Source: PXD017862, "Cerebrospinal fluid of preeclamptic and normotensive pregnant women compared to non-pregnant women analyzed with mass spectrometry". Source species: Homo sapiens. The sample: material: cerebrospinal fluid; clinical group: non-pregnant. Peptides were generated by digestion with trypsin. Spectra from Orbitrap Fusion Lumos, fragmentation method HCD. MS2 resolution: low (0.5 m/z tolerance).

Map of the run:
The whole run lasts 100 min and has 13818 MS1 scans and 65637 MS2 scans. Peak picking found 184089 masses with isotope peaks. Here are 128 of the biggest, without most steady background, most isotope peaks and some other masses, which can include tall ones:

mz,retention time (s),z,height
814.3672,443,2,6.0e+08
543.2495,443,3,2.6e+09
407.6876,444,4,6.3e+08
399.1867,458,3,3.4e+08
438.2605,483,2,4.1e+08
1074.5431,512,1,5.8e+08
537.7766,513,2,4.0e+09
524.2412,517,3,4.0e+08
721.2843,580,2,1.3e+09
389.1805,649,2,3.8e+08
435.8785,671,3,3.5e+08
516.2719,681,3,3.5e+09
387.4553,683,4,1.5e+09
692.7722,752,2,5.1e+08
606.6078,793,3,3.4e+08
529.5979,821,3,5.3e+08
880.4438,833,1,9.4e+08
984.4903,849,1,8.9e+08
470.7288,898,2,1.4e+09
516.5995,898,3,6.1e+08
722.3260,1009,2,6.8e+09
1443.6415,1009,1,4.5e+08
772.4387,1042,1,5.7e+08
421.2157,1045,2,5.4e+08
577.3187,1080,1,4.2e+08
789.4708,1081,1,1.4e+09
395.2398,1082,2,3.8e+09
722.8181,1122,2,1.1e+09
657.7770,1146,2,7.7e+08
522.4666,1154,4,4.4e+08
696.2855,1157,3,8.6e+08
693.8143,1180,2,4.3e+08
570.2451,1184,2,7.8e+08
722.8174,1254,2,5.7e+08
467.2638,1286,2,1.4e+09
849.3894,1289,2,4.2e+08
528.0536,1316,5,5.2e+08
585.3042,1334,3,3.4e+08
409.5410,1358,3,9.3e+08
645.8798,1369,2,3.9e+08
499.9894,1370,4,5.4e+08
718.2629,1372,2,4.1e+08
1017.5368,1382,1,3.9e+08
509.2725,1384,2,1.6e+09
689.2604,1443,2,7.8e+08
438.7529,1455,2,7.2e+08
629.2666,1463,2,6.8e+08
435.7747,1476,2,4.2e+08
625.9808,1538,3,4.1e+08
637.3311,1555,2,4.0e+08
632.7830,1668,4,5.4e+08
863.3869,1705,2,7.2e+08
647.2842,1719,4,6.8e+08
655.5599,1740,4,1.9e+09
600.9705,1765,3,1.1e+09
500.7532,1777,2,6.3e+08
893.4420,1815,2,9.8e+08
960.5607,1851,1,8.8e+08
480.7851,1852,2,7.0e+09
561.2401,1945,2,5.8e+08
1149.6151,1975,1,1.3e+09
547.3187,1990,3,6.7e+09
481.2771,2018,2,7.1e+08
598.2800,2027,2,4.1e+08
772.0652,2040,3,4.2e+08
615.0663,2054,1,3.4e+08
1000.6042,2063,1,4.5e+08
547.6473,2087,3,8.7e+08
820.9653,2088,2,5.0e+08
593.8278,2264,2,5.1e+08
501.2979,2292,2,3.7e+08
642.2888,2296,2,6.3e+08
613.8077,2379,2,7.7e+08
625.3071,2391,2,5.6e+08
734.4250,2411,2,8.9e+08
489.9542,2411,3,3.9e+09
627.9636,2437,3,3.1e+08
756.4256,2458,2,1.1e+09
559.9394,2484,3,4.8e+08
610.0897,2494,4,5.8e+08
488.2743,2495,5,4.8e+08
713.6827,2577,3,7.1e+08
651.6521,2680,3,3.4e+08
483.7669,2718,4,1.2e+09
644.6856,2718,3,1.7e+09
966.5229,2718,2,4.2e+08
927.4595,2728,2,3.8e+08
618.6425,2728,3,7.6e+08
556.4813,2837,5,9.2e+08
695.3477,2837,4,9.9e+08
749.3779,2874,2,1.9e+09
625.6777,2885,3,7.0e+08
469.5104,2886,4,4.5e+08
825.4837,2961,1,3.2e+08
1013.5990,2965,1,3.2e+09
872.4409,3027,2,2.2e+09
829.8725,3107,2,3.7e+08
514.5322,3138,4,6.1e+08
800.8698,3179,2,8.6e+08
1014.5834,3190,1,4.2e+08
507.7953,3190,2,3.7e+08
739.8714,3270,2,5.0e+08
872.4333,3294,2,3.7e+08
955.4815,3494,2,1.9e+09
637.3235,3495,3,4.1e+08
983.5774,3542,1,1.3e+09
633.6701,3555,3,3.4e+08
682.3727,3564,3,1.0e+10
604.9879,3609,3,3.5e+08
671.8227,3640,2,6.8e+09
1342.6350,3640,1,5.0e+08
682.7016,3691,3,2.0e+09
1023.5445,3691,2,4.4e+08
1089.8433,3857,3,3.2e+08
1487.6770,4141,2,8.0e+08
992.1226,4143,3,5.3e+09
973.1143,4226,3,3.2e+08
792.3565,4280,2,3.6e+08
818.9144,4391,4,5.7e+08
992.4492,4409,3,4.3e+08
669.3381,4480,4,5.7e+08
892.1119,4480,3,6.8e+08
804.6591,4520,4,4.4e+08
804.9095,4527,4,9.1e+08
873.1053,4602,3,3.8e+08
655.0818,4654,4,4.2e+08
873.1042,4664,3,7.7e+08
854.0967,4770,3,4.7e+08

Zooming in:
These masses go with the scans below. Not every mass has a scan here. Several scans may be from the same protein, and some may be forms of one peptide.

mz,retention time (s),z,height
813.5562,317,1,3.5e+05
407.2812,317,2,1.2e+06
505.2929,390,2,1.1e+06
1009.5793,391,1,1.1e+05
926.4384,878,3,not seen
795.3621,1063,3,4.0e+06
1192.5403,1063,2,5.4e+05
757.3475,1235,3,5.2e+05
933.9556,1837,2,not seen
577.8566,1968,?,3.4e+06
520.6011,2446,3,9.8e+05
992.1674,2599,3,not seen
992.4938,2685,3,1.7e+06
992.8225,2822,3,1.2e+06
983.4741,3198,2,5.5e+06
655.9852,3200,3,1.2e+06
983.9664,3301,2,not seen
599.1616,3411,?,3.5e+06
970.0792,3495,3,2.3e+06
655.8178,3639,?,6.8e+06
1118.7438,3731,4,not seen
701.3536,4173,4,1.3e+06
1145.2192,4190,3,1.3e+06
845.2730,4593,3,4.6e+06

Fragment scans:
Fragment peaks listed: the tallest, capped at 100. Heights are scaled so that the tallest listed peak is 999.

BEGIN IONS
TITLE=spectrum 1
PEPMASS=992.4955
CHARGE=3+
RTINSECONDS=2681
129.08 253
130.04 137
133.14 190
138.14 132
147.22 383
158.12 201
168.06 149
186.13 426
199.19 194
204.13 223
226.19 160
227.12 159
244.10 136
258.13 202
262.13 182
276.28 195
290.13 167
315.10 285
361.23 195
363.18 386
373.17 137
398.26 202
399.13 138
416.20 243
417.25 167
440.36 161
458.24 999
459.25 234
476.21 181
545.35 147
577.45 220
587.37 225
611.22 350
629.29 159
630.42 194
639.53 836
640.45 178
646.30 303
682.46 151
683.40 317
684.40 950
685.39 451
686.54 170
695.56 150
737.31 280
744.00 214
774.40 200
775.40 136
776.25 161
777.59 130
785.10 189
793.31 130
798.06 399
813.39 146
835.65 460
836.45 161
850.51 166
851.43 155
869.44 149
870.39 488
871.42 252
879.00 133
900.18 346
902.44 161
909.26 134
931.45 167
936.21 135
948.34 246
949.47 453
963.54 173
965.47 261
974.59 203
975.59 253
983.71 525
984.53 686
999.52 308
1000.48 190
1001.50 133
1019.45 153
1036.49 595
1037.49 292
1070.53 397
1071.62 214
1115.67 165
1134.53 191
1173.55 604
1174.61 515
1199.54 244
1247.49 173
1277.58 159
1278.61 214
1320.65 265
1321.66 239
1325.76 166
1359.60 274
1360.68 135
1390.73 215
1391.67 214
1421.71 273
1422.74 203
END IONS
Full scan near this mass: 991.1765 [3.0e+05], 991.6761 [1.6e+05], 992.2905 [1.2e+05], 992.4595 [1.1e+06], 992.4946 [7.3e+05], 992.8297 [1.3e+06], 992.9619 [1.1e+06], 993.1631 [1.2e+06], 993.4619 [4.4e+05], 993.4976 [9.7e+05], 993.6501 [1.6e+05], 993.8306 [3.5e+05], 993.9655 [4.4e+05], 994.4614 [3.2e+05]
Ion assignments: {"y1": 147.22, "y3": 361.23, "y4": 458.24, "y5": 587.37, "y6": 684.40, "y7": 813.39, "y8": 870.39, "y9": 999.52, "y10": 1070.53, "y11": 1199.54, "y12": 1359.60, "y14++": 793.31, "b2": 226.19, "b7": 774.40, "b10": 1019.45, "b13": 1277.58, "b13++": 639.53, "b14": 1390.73, "y1-H2O": 129.08, "y4-H2O": 440.36, "b6 or b12++": 611.22, "y4 M+1": 459.25, "y6 M+1": 685.39, "y8 M+1": 871.42, "y9 M+1": 1000.48, "y10 M+1": 1071.62, "y12 M+1": 1360.68, "b14 M+1": 1391.67}
Interpretation: KPQSAVYSTGSNGILLC(+57.02)EAEGEPQ(+0.98)PTIK (confidence 0.98)

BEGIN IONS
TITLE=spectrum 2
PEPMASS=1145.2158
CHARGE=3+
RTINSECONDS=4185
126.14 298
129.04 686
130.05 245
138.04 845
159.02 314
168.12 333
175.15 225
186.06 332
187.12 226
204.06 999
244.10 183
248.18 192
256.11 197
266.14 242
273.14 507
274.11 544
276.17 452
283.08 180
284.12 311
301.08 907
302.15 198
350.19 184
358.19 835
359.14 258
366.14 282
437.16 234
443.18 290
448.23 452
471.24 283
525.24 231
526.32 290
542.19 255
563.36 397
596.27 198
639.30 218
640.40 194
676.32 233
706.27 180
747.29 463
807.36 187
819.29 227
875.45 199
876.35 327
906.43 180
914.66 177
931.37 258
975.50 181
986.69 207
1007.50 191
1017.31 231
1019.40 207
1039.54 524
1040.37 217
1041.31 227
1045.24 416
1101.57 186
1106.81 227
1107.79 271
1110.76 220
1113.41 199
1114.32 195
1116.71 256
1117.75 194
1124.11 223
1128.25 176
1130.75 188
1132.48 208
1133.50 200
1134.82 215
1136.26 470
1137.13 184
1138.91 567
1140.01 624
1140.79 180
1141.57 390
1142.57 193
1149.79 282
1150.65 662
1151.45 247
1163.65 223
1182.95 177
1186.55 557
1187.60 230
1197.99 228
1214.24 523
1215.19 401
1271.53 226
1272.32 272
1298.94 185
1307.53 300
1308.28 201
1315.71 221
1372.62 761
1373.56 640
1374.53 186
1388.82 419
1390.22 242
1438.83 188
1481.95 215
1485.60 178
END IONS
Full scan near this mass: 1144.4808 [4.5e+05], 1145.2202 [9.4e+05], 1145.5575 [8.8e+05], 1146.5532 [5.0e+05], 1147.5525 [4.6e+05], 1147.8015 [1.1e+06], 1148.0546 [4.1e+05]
Ion assignments: {"y1": 175.15, "y3": 448.23, "y4": 563.36, "y5": 676.32, "y6": 747.29, "y7": 876.35, "y8": 1039.54, "y9": 1186.55, "y10": 1315.71, "y11": 1372.62, "y12": 1485.60, "y13++": 807.36, "y16++": 986.69, "y18++": 1101.57, "y20++": 1214.24, "y21++": 1271.53, "y22++": 1307.53, "y23++": 1388.82, "y25++": 1481.95, "y27+++": 1045.24, "b2": 301.08, "b3": 358.19, "b4": 471.24, "b20++": 1124.11, "b2-H2O": 283.08, "b2-NH3": 284.12, "b6-H2O": 639.30, "a2": 273.14, "parent-H2O+++": 1138.91, "imm. W": 159.02, "b3 M+1": 359.14, "y8 M+1": 1040.37, "y9 M+1": 1187.60, "y11 M+1": 1373.56}
Interpretation: NWGLSVYADKPETTKEQLGEFYEALDC(+57.02)LR via the M+1 peak (confidence 0.55); alternatively NWGLSVYADKPETTKEQ(+0.98)LGEFYEALDC(+57.02)LR (confidence 0.10); alternatively something unlisted (confidence 0.35)

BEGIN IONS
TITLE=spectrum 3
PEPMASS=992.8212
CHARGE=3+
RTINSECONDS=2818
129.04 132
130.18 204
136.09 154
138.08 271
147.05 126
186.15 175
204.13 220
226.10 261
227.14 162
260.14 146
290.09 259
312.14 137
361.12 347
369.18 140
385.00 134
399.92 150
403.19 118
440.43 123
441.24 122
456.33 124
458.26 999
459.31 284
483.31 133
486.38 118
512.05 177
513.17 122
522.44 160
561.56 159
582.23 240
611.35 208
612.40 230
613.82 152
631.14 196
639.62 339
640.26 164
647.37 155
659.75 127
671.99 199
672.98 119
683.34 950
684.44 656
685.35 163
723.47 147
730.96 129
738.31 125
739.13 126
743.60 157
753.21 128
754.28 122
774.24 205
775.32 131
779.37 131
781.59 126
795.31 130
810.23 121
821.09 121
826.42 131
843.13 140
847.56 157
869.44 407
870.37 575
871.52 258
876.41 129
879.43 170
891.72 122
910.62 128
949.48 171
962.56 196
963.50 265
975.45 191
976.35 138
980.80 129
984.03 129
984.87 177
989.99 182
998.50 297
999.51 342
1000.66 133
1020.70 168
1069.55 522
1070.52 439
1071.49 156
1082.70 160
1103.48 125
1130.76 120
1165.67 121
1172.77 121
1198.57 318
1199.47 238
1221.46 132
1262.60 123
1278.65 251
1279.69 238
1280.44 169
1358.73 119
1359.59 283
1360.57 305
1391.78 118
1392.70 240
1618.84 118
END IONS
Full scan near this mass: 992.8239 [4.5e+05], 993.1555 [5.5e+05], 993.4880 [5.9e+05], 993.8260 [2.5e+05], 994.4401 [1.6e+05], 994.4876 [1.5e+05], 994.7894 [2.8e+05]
Relative to scan 1, this peptide measures about 0.98 Da heavier. Recurring here: that scan's b2, y1, y3 and y4.
Ion assignments: {"y1": 147.05, "y2": 260.14, "y3": 361.12, "y4": 458.26, "y6": 683.34, "y8": 869.44, "y9": 998.50, "y10": 1069.55, "y11": 1198.57, "y12": 1358.73, "b2": 226.10, "b6": 612.40, "b9": 963.50, "b13++": 640.26, "b14": 1392.70, "b16": 1618.84, "b16++": 810.23, "b19++": 989.99, "b26++": 1359.59, "y1-H2O": 129.04, "imm. Y": 136.09, "y4 M+1": 459.31, "y10 M+1": 1070.52, "y11 M+1": 1199.47}
Interpretation: KPQ(+0.98)SAVYSTGSN(+0.98)GILLC(+57.02)EAEGEPQPTIK (confidence 0.95)

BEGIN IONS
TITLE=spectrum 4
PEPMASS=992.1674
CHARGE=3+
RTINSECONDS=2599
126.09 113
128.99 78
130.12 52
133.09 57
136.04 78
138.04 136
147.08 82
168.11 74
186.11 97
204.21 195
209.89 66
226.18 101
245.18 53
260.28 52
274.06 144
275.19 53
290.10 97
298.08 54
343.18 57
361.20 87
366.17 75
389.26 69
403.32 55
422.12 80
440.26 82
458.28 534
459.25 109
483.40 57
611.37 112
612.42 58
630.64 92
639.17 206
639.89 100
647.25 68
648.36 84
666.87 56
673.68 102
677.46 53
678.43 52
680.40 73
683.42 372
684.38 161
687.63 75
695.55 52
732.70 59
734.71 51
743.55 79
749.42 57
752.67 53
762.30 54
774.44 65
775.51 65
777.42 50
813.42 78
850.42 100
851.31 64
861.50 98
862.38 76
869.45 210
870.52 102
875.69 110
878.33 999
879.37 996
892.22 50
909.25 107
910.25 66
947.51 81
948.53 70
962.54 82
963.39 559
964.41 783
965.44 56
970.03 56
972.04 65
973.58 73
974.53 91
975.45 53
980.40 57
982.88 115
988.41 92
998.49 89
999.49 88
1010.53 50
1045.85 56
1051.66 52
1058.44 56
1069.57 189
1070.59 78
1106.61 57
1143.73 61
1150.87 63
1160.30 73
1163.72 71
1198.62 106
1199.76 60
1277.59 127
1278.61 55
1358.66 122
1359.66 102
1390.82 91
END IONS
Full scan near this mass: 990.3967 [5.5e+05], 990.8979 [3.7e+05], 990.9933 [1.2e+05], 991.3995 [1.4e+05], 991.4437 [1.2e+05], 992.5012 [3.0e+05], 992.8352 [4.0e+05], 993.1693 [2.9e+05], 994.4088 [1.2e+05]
Against scan 1, this peptide measures about 0.98 Da lighter. Shared peaks include that scan's b2, b7, b13, b14, y1, y3 and y4.
Ion assignments: {"y1": 147.08, "y2": 260.28, "y3": 361.20, "y4": 458.28, "y6": 683.42, "y8": 869.45, "y9": 998.49, "y10": 1069.57, "y11": 1198.62, "y12": 1358.66, "y16++": 878.33, "b2": 226.18, "b6": 611.37, "b7": 774.44, "b8": 861.50, "b9": 962.54, "b11": 1106.61, "b13": 1277.59, "b14": 1390.82, "y4-H2O": 440.26, "imm. Y": 136.04, "y4 M+1": 459.25, "b6 M+1": 612.42, "y6 M+1": 684.38, "y8 M+1": 870.52, "y10 M+1": 1070.59, "y11 M+1": 1199.76, "b13 M+1": 1278.61, "y12 M+1": 1359.66}
Interpretation: KPQSAVYSTGSNGILLC(+57.02)EAEGEPQPTIK (confidence 0.99)

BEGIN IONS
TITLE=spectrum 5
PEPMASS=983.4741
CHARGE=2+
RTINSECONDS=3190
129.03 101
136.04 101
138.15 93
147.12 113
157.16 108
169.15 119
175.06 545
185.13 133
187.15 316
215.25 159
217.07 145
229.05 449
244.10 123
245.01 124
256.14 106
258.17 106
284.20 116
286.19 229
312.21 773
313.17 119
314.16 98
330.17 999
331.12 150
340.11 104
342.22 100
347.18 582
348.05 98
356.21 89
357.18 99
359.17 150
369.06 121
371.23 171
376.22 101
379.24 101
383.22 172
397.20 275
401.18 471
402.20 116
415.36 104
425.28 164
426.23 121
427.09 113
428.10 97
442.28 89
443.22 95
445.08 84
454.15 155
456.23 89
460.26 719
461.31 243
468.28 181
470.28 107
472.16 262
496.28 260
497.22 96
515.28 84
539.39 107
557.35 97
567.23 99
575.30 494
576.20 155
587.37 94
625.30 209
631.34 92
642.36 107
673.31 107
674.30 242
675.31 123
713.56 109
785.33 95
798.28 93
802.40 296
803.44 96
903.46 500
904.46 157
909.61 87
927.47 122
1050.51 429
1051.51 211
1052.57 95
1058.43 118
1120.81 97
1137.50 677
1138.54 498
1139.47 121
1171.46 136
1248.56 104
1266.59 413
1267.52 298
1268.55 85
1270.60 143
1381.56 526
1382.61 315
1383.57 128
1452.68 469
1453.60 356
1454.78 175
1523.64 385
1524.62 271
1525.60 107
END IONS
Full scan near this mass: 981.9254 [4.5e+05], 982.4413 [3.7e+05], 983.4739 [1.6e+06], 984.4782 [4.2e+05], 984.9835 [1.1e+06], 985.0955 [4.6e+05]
Ion assignments: {"y1": 175.06, "y3": 347.18, "y4": 460.26, "y5": 575.30, "y6": 674.30, "y7": 802.40, "y8": 903.46, "y9": 1050.51, "y10": 1137.50, "y11": 1266.59, "y12": 1381.56, "y13": 1452.68, "y14": 1523.64, "b2": 229.05, "b3": 330.17, "b4": 443.22, "y4-H2O": 442.28, "y11-H2O": 1248.56, "b3-H2O": 312.21, "b4-H2O": 425.28, "b5-H2O": 496.28, "b6-H2O": 567.23, "a6": 557.35, "y4 M+1": 461.31, "b5-H2O M+1": 497.22, "y5 M+1": 576.20, "y6 M+1": 675.31, "y7 M+1": 803.44, "y8 M+1": 904.46, "y9 M+1": 1051.51, "y10 M+1": 1138.54, "y11 M+1": 1267.52, "y12 M+1": 1382.61, "y13 M+1": 1453.60, "y14 M+1": 1524.62}
Interpretation: IDTIAADESFTQVDIGDR (confidence 0.99)

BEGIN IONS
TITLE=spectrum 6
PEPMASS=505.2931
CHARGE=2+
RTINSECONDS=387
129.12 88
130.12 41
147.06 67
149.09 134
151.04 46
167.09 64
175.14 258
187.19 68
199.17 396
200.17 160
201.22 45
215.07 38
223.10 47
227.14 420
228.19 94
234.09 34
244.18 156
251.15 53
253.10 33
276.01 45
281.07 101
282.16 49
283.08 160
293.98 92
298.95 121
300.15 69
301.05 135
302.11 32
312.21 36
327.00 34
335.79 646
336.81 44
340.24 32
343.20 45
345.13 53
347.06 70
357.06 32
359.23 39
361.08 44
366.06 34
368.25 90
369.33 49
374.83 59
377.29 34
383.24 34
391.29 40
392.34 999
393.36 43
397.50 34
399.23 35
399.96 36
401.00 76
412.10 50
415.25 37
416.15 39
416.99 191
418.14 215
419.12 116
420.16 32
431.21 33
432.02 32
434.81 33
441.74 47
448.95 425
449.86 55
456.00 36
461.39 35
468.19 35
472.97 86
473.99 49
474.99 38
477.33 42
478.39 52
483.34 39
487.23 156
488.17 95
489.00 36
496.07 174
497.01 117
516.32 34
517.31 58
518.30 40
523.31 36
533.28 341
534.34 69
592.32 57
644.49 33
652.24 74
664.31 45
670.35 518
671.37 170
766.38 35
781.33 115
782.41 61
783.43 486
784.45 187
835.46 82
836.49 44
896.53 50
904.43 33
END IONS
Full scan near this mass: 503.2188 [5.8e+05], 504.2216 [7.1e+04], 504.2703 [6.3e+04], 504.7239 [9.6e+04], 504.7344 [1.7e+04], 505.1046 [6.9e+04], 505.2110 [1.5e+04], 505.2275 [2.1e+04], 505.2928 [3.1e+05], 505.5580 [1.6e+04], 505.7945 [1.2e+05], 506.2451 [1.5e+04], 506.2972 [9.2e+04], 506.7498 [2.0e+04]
Ion assignments: {"y1": 175.14, "y3": 418.14, "y4": 533.28, "y5": 670.35, "y5++": 335.79, "y6": 783.43, "y6++": 392.34, "y7": 896.53, "y7++": 448.95, "b2": 227.14, "b3": 340.24, "b4": 477.33, "b5": 592.32, "b7": 835.46, "y6-NH3": 766.38, "a2": 199.17, "a3": 312.21, "y4 M+1": 534.34, "y5 M+1": 671.37, "y6 M+1": 784.45, "b7 M+1": 836.49}
Interpretation: LLLHDKDR (confidence 0.99)

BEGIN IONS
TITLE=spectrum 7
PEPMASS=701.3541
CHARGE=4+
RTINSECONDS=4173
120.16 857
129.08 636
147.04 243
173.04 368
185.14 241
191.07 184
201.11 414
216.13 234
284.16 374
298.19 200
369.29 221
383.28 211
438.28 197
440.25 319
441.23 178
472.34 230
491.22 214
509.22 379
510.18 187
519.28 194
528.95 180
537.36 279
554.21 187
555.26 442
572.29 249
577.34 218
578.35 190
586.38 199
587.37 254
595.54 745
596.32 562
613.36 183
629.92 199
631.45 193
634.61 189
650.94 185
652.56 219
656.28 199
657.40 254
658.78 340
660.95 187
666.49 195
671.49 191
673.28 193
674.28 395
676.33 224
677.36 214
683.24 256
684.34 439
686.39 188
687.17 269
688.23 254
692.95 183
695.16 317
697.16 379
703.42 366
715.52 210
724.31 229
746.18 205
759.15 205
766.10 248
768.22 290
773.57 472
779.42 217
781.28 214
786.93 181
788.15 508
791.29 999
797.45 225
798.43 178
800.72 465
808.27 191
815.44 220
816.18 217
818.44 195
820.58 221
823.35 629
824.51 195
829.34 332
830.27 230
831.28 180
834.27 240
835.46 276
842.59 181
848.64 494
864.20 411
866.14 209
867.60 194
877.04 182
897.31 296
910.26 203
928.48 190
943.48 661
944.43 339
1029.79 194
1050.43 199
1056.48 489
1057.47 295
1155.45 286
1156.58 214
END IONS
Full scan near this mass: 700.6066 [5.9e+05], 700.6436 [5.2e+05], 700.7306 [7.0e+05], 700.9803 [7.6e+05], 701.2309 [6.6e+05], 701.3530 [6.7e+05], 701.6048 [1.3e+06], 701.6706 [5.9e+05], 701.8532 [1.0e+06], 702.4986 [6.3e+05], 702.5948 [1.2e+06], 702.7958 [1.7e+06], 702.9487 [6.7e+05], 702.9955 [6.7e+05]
Ion assignments: {"y1": 147.04, "y2": 284.16, "y3": 383.28, "y7": 829.34, "y8": 943.48, "y9": 1056.48, "y9++": 528.95, "y18++": 1029.79, "b2": 201.11, "b9++": 491.22, "b11++": 555.26, "b13++": 686.39, "y1-H2O": 129.08, "a2": 173.04, "parent-H2O++++": 697.16, "imm. F": 120.16, "y8 M+1": 944.43, "y9 M+1": 1057.47}
Interpretation: ISQACELHVAGFDFEVLNEGFLVHK (confidence 0.99)

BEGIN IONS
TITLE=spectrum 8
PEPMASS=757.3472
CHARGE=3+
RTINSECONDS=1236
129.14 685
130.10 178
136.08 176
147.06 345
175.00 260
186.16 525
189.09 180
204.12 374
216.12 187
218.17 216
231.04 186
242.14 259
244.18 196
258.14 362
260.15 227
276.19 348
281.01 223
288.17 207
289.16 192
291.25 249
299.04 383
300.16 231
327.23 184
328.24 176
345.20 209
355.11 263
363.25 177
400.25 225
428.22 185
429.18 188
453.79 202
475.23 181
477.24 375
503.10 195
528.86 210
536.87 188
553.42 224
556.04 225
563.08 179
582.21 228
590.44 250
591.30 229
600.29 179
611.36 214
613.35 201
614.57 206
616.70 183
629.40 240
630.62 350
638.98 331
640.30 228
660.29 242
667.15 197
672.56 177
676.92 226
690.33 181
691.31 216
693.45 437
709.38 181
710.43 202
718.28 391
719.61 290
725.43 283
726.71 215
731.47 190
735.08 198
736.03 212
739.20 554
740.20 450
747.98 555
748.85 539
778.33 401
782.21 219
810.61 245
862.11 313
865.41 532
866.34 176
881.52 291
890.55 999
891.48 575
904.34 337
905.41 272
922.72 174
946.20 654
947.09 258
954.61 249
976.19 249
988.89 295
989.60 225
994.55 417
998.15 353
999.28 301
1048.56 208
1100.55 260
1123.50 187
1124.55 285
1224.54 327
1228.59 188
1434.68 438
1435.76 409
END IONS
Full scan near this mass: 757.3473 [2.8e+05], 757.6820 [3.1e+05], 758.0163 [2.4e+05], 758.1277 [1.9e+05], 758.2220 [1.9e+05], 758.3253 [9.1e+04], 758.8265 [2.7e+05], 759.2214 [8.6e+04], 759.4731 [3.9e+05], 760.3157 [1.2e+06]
Ion assignments: {"y1": 147.06, "y3": 291.25, "y5": 477.24, "y6": 590.44, "y7": 691.31, "y8": 778.33, "y9": 865.41, "y10": 994.55, "y11": 1123.50, "y12": 1224.54, "y14": 1434.68, "y14++": 718.28, "y16++": 810.61, "y17++": 862.11, "y18++": 890.55, "y19++": 954.61, "y20++": 998.15, "y21++": 1048.56, "b2": 175.00, "b3": 276.19, "b4": 363.25, "b13++": 638.98, "y1-H2O": 129.14, "y2-H2O": 216.12, "y9 M+1": 866.34, "y14 M+1": 1435.76}
Interpretation: ACTSQGCGKPITEESSTLGEGSK (confidence 0.99)

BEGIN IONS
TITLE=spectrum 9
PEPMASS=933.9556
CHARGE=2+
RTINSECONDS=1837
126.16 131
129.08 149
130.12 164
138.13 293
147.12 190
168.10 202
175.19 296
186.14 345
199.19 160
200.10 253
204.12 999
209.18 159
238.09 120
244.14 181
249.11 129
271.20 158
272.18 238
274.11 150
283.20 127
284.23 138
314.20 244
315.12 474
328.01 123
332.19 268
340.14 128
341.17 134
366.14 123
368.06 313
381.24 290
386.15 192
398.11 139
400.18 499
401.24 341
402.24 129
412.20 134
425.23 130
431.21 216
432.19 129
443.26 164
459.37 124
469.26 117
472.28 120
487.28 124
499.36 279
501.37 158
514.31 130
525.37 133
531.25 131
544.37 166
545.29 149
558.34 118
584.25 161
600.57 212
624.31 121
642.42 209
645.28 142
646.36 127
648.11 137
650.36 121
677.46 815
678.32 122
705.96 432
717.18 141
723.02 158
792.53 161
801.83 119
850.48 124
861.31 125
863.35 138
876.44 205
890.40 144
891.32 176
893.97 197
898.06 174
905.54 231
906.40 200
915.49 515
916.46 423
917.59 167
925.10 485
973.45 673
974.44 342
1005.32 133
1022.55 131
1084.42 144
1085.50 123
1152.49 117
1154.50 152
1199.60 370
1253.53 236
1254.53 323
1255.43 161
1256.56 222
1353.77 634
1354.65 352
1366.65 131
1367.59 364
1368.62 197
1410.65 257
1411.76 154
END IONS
Ion assignments: {"y1": 147.12, "y2": 204.12, "y3": 332.19, "y4": 431.21, "y5": 544.37, "y6": 645.28, "y8": 876.44, "y9": 973.45, "y11": 1199.60, "y12": 1256.56, "y13": 1353.77, "y13++": 677.46, "y14": 1410.65, "y14++": 705.96, "b3": 200.10, "b4": 271.20, "b5": 386.15, "b7": 514.31, "y1-H2O": 129.08, "y1-NH3": 130.12, "y2-H2O": 186.14, "y3-H2O": 314.20, "y3-NH3": 315.12, "b5-H2O": 368.06, "b9-H2O": 650.36, "parent-H2O++": 925.10, "y9 M+1": 974.44, "y13 M+1": 1354.65, "y14 M+1": 1411.76}
Interpretation: AAGADAGPGPEPC(+57.02)ATLVQGK (confidence 0.99)

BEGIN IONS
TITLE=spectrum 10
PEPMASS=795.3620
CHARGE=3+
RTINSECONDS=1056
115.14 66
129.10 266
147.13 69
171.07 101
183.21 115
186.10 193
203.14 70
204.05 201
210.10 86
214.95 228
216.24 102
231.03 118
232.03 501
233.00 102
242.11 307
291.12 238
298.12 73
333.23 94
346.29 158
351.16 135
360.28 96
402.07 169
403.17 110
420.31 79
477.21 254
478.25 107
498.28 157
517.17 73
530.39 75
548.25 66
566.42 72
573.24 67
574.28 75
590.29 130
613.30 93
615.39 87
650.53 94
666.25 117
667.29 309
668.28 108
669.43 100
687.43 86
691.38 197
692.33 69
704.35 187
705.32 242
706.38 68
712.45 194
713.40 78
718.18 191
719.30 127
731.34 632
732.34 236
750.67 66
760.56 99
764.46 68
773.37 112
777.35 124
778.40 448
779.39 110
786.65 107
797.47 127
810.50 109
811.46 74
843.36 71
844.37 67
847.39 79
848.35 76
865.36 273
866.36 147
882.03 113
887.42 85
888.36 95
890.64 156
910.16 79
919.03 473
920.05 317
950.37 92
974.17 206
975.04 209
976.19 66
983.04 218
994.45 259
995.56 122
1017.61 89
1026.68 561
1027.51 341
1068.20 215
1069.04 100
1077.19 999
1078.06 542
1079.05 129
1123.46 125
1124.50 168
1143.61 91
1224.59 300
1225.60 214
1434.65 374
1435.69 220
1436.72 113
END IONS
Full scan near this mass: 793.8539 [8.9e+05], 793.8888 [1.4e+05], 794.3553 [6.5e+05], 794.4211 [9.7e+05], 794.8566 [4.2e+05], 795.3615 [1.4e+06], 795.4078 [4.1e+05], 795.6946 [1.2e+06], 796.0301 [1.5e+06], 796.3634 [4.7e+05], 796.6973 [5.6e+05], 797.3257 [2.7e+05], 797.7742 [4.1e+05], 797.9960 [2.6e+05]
Relative to scan 8, this peptide measures about 114.04 Da heavier. Recurring here: that scan's y7, y8, y9, y10, y11, y12, y14 and y16++. Shifted by that mass, divided by the ion's charge: that scan's y17++ to 919.03 (y18++ here).
Ion assignments: {"y1": 147.13, "y3": 291.12, "y5": 477.21, "y6": 590.29, "y7": 691.38, "y7++": 346.29, "y8": 778.40, "y9": 865.36, "y10": 994.45, "y11": 1123.46, "y12": 1224.59, "y14": 1434.65, "y16++": 810.50, "y17++": 890.64, "y18++": 919.03, "y20++": 1026.68, "y21++": 1077.19, "b2": 232.03, "b3": 333.23, "b5": 548.25, "b9": 950.37, "b14++": 760.56, "y1-H2O": 129.10, "y6-NH3": 573.24, "y20-H2O++": 1017.61, "b4-H2O": 402.07, "a2": 204.05, "y19++ or b19++": 983.04, "y5 M+1": 478.25, "y7 M+1": 692.33, "y8 M+1": 779.39, "y9 M+1": 866.36, "y10 M+1": 995.56, "y12 M+1": 1225.60, "y14 M+1": 1435.69}
Interpretation: AC(+57.02)TSQGC(+57.02)GKPITEESSTLGEGSK (confidence 0.99)

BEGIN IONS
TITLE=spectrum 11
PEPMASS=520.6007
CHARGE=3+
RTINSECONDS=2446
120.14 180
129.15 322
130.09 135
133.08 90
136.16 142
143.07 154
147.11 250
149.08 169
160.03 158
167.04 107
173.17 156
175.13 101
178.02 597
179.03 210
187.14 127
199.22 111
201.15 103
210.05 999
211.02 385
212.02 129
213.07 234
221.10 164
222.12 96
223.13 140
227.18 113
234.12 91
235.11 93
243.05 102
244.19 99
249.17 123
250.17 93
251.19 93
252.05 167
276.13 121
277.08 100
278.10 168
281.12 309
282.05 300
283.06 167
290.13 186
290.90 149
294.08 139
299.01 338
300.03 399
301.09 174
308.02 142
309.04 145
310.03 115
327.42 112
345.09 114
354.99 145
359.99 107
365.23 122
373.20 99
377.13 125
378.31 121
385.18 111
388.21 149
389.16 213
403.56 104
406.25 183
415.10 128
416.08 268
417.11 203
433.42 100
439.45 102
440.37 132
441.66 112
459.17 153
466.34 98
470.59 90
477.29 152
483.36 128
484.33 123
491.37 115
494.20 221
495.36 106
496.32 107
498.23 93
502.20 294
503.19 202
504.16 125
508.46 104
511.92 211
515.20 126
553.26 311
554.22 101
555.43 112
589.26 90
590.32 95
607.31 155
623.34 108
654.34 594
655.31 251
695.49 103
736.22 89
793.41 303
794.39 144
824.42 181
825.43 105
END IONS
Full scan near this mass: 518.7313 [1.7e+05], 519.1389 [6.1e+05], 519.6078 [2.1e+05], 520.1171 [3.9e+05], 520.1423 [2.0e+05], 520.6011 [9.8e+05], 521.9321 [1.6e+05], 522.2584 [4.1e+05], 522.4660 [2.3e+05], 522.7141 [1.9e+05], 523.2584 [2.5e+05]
Ion assignments: {"y1": 147.11, "y2": 278.10, "y3": 406.25, "y4": 553.26, "y5": 654.34, "y7": 824.42, "b3": 365.23, "b4": 494.20, "b5": 607.31, "b7": 793.41, "y1-H2O": 129.15, "y3-H2O or b7-H2O++": 388.21, "b5-H2O or y10-H2O++": 589.26, "imm. F": 120.14, "y4 M+1": 554.22, "y5 M+1": 655.31, "b7 M+1": 794.39, "y7 M+1": 825.43}
Interpretation: LNHQ(+0.98)LEGLTFQMK (confidence 0.95)

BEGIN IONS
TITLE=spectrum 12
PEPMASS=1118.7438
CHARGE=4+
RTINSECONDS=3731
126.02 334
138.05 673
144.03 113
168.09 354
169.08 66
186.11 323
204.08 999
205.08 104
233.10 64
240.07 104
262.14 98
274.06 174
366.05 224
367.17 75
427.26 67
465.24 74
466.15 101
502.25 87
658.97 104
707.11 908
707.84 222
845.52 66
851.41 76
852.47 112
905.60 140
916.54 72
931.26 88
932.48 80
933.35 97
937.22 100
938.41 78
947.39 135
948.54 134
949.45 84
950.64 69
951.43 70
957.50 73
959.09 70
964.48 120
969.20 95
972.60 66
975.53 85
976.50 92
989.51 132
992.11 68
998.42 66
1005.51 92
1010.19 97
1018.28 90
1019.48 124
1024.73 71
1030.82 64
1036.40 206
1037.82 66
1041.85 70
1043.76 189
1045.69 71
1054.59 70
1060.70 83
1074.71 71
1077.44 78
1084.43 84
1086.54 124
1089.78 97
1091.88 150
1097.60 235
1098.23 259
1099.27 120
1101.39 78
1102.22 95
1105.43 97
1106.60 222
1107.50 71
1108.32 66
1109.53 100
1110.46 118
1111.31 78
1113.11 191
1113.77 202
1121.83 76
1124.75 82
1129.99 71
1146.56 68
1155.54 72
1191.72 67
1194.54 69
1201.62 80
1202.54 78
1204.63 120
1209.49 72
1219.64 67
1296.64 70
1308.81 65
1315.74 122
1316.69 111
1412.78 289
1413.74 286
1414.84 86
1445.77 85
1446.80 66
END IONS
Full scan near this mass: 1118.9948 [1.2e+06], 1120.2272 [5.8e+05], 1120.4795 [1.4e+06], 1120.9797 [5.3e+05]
Ion assignments: -
Interpretation: no reliable match

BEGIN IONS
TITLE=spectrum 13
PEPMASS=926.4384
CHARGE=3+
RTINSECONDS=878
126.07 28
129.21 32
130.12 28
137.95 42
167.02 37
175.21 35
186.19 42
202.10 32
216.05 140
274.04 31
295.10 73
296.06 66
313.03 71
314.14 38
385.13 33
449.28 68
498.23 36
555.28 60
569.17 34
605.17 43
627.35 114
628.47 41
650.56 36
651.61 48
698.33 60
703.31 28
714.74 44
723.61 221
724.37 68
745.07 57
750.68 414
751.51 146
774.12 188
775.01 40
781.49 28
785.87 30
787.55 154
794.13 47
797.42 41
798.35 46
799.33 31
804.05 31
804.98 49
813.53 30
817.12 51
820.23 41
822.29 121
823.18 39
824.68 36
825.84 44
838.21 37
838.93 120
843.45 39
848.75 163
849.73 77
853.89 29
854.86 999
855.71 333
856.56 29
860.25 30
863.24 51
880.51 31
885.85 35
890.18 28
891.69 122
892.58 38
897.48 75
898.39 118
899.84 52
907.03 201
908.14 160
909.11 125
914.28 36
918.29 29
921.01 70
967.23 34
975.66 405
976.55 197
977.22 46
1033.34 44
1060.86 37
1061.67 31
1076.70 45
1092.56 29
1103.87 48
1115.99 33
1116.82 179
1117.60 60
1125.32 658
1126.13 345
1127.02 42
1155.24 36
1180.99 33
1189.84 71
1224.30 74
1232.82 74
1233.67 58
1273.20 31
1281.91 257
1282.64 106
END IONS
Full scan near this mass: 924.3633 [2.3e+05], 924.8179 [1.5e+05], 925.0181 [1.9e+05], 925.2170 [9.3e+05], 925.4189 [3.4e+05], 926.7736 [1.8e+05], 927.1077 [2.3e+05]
Ion assignments: {"y1": 175.21, "y5": 627.35, "y7": 897.48, "y13++": 723.61, "y14++": 774.12, "y16++": 907.03, "y17++": 975.66, "y20++": 1125.32, "y20+++": 750.68, "y23++": 1281.91, "y23+++": 854.86, "b2": 216.05, "b3": 313.03, "y24-H2O+++": 891.69, "b3-H2O": 295.10, "y16-H2O++ or y16-NH3++": 898.39, "y5 M+1": 628.47}
Interpretation: SQPSQ(+0.98)PSDHHETPPAAPDRNPQNIR (confidence 0.75); alternatively something unlisted (confidence 0.25)

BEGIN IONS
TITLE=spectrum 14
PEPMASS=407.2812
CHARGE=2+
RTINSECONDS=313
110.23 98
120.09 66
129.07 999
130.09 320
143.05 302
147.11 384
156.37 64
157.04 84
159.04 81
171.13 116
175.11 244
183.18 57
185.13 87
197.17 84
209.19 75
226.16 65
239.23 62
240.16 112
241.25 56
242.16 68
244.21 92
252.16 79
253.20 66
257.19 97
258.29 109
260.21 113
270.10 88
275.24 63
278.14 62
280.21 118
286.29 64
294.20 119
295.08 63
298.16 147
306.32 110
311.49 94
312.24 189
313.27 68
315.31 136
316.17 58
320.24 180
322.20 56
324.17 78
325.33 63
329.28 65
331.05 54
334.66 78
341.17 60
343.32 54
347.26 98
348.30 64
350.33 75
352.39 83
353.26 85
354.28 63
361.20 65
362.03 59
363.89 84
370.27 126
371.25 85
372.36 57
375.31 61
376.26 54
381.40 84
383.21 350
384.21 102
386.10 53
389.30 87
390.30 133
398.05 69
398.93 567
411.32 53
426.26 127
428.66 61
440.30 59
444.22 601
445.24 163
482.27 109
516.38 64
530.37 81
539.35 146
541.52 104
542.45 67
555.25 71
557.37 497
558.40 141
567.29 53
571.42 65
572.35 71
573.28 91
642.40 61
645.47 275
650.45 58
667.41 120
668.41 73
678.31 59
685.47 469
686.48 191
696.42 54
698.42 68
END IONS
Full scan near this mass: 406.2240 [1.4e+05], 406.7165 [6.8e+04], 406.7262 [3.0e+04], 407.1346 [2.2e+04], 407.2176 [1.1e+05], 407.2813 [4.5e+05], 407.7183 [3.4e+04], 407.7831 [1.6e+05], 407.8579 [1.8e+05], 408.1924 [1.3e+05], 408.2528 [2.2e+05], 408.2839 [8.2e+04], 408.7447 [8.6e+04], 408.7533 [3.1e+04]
Ion assignments: {"y1": 147.11, "y2": 260.21, "y3": 347.26, "y4": 444.22, "y5": 557.37, "y6": 685.47, "b2": 257.19, "b3": 370.27, "b6": 667.41, "y1-H2O": 129.07, "y2-H2O": 242.16, "y4-H2O": 426.26, "y5-H2O": 539.35, "b2-H2O": 239.23, "b2-NH3": 240.16, "b3-NH3": 353.26, "b6-NH3": 650.45, "y4 M+1": 445.24, "y5 M+1": 558.40, "y6 M+1": 686.48}
Interpretation: KKLPSLK (confidence 0.99)

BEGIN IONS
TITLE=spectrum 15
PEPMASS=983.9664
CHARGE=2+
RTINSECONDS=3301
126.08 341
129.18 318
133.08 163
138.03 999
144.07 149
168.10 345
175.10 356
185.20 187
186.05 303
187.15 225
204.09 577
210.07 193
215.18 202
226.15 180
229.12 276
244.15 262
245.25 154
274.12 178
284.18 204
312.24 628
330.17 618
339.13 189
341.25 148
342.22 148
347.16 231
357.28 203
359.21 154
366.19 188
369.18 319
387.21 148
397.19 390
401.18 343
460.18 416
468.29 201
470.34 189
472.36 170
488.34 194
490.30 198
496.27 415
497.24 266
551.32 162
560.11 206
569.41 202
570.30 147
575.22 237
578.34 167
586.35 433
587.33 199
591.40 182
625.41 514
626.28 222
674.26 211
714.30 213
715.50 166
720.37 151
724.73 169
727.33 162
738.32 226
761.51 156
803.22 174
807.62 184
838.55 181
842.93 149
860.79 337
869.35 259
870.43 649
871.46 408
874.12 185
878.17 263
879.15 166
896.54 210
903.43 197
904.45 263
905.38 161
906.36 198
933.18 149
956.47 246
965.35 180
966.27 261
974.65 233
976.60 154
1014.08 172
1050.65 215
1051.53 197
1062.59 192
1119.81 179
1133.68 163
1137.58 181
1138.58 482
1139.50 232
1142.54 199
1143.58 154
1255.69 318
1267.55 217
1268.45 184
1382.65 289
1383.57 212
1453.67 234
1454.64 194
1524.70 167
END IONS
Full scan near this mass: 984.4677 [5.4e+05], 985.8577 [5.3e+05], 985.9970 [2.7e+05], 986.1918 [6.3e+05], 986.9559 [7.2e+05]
Compared with scan 5, this peptide measures about 0.98 Da heavier. Shared peaks include that scan's b2, b3, y1, y3, y4, y5 and y6.
Ion assignments: {"y1": 175.10, "y3": 347.16, "y4": 460.18, "y5": 575.22, "y6": 674.26, "y8": 904.45, "y9": 1051.53, "y10": 1138.58, "y11": 1267.55, "y12": 1382.65, "y13": 1453.67, "y13++": 727.33, "y14": 1524.70, "b2": 229.12, "b3": 330.17, "b3-H2O": 312.24, "b5-H2O": 496.27, "y8 M+1": 905.38, "y10 M+1": 1139.50, "y11 M+1": 1268.45, "y12 M+1": 1383.57, "y13 M+1": 1454.64}
Interpretation: IDTIAADESFTQ(+0.98)VDIGDR (confidence 0.98)

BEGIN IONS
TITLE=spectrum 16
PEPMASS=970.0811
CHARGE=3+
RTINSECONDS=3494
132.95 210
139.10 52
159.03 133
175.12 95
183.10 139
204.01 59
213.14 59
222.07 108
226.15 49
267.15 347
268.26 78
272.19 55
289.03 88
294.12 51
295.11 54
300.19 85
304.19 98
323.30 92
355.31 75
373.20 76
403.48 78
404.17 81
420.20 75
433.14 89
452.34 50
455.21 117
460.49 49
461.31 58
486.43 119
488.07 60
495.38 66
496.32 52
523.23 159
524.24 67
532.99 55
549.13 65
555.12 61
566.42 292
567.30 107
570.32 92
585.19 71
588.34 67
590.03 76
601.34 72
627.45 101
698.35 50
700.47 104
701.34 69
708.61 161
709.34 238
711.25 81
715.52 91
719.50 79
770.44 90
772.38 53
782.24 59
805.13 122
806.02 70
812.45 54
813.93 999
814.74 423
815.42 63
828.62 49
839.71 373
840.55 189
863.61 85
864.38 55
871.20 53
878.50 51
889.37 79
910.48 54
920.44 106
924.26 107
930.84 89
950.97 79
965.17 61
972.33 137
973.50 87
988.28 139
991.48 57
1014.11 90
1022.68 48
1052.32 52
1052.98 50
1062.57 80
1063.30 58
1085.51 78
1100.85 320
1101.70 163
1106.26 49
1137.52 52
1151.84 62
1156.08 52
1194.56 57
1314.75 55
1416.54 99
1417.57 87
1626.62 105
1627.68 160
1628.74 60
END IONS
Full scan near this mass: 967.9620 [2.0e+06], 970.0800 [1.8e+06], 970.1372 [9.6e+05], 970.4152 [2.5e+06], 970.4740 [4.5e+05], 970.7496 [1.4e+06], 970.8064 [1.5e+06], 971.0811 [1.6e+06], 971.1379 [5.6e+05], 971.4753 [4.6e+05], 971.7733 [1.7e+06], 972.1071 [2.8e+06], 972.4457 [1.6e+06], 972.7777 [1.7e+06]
Ion assignments: {"y1": 175.12, "y2": 304.19, "y3": 433.14, "y4": 570.32, "y5": 627.45, "y7": 812.45, "y8": 972.33, "y9": 1085.51, "y12": 1416.54, "y12++": 708.61, "y14": 1626.62, "y14++": 813.93, "y15++": 863.61, "b2": 295.11, "b3": 455.21, "b9-H2O": 1052.32, "a2": 267.15, "imm. W": 159.03, "y8 M+1": 973.50, "y12 M+1": 1417.57}
Interpretation: MYC(+57.02)GADGEWLVPIGNC(+57.02)LC(+57.02)NAGHEER (confidence 0.99)

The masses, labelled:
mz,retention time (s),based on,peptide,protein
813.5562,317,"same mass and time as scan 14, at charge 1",KKLPSLK,SEZ6L
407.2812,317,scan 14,KKLPSLK,SEZ6L
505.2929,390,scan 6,LLLHDKDR,SEZ6L
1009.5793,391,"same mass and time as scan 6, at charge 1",LLLHDKDR,SEZ6L
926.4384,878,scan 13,SQPSQ(+0.98)PSDHHETPPAAPDRNPQNIR (uncertain),"CHL1, if the peptide is right"
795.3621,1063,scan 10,AC(+57.02)TSQGC(+57.02)GKPITEESSTLGEGSK,CHL1
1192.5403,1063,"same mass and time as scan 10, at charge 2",AC(+57.02)TSQGC(+57.02)GKPITEESSTLGEGSK,CHL1
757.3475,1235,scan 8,ACTSQGCGKPITEESSTLGEGSK,CHL1
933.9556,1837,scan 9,AAGADAGPGPEPC(+57.02)ATLVQGK,ADGRB1
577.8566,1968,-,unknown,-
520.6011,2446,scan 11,LNHQ(+0.98)LEGLTFQMK,APOA4
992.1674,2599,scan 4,KPQSAVYSTGSNGILLC(+57.02)EAEGEPQPTIK,CHL1
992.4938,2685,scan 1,KPQSAVYSTGSNGILLC(+57.02)EAEGEPQ(+0.98)PTIK,CHL1
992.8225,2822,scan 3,KPQ(+0.98)SAVYSTGSN(+0.98)GILLC(+57.02)EAEGEPQPTIK,CHL1
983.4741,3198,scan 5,IDTIAADESFTQVDIGDR,EPHA4
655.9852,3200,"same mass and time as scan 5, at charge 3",IDTIAADESFTQVDIGDR,EPHA4
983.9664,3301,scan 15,IDTIAADESFTQ(+0.98)VDIGDR,EPHA4
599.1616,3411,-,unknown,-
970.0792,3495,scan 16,MYC(+57.02)GADGEWLVPIGNC(+57.02)LC(+57.02)NAGHEER,EPHA4
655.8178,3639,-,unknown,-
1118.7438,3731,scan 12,unknown,-
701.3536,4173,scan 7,ISQACELHVAGFDFEVLNEGFLVHK,B4GAT1
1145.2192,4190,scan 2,NWGLSVYADKPETTKEQLGEFYEALDC(+57.02)LR via the M+1 peak (uncertain),"ORM1, if the peptide is right"
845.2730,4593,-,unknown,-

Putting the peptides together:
- Scans 1, 3, 4, 8 and 10: 2 peptides of Neural cell adhesion molecule L1-like protein (CHL1, O00533). These scans cover residues 336-363 and 995-1017 of its 1208 residues. Scan 13 may belong here too.
- Scans 5, 15 and 16: 2 peptides of Ephrin type-A receptor 4 (EPHA4, P54764). These scans cover residues 145-162 and 245-269 of its 986 residues.
- Scans 6 and 14: 2 peptides of Seizure 6-like protein (SEZ6L, Q9BYH1). These scans cover residues 117-123 and 498-505 of its 1024 residues.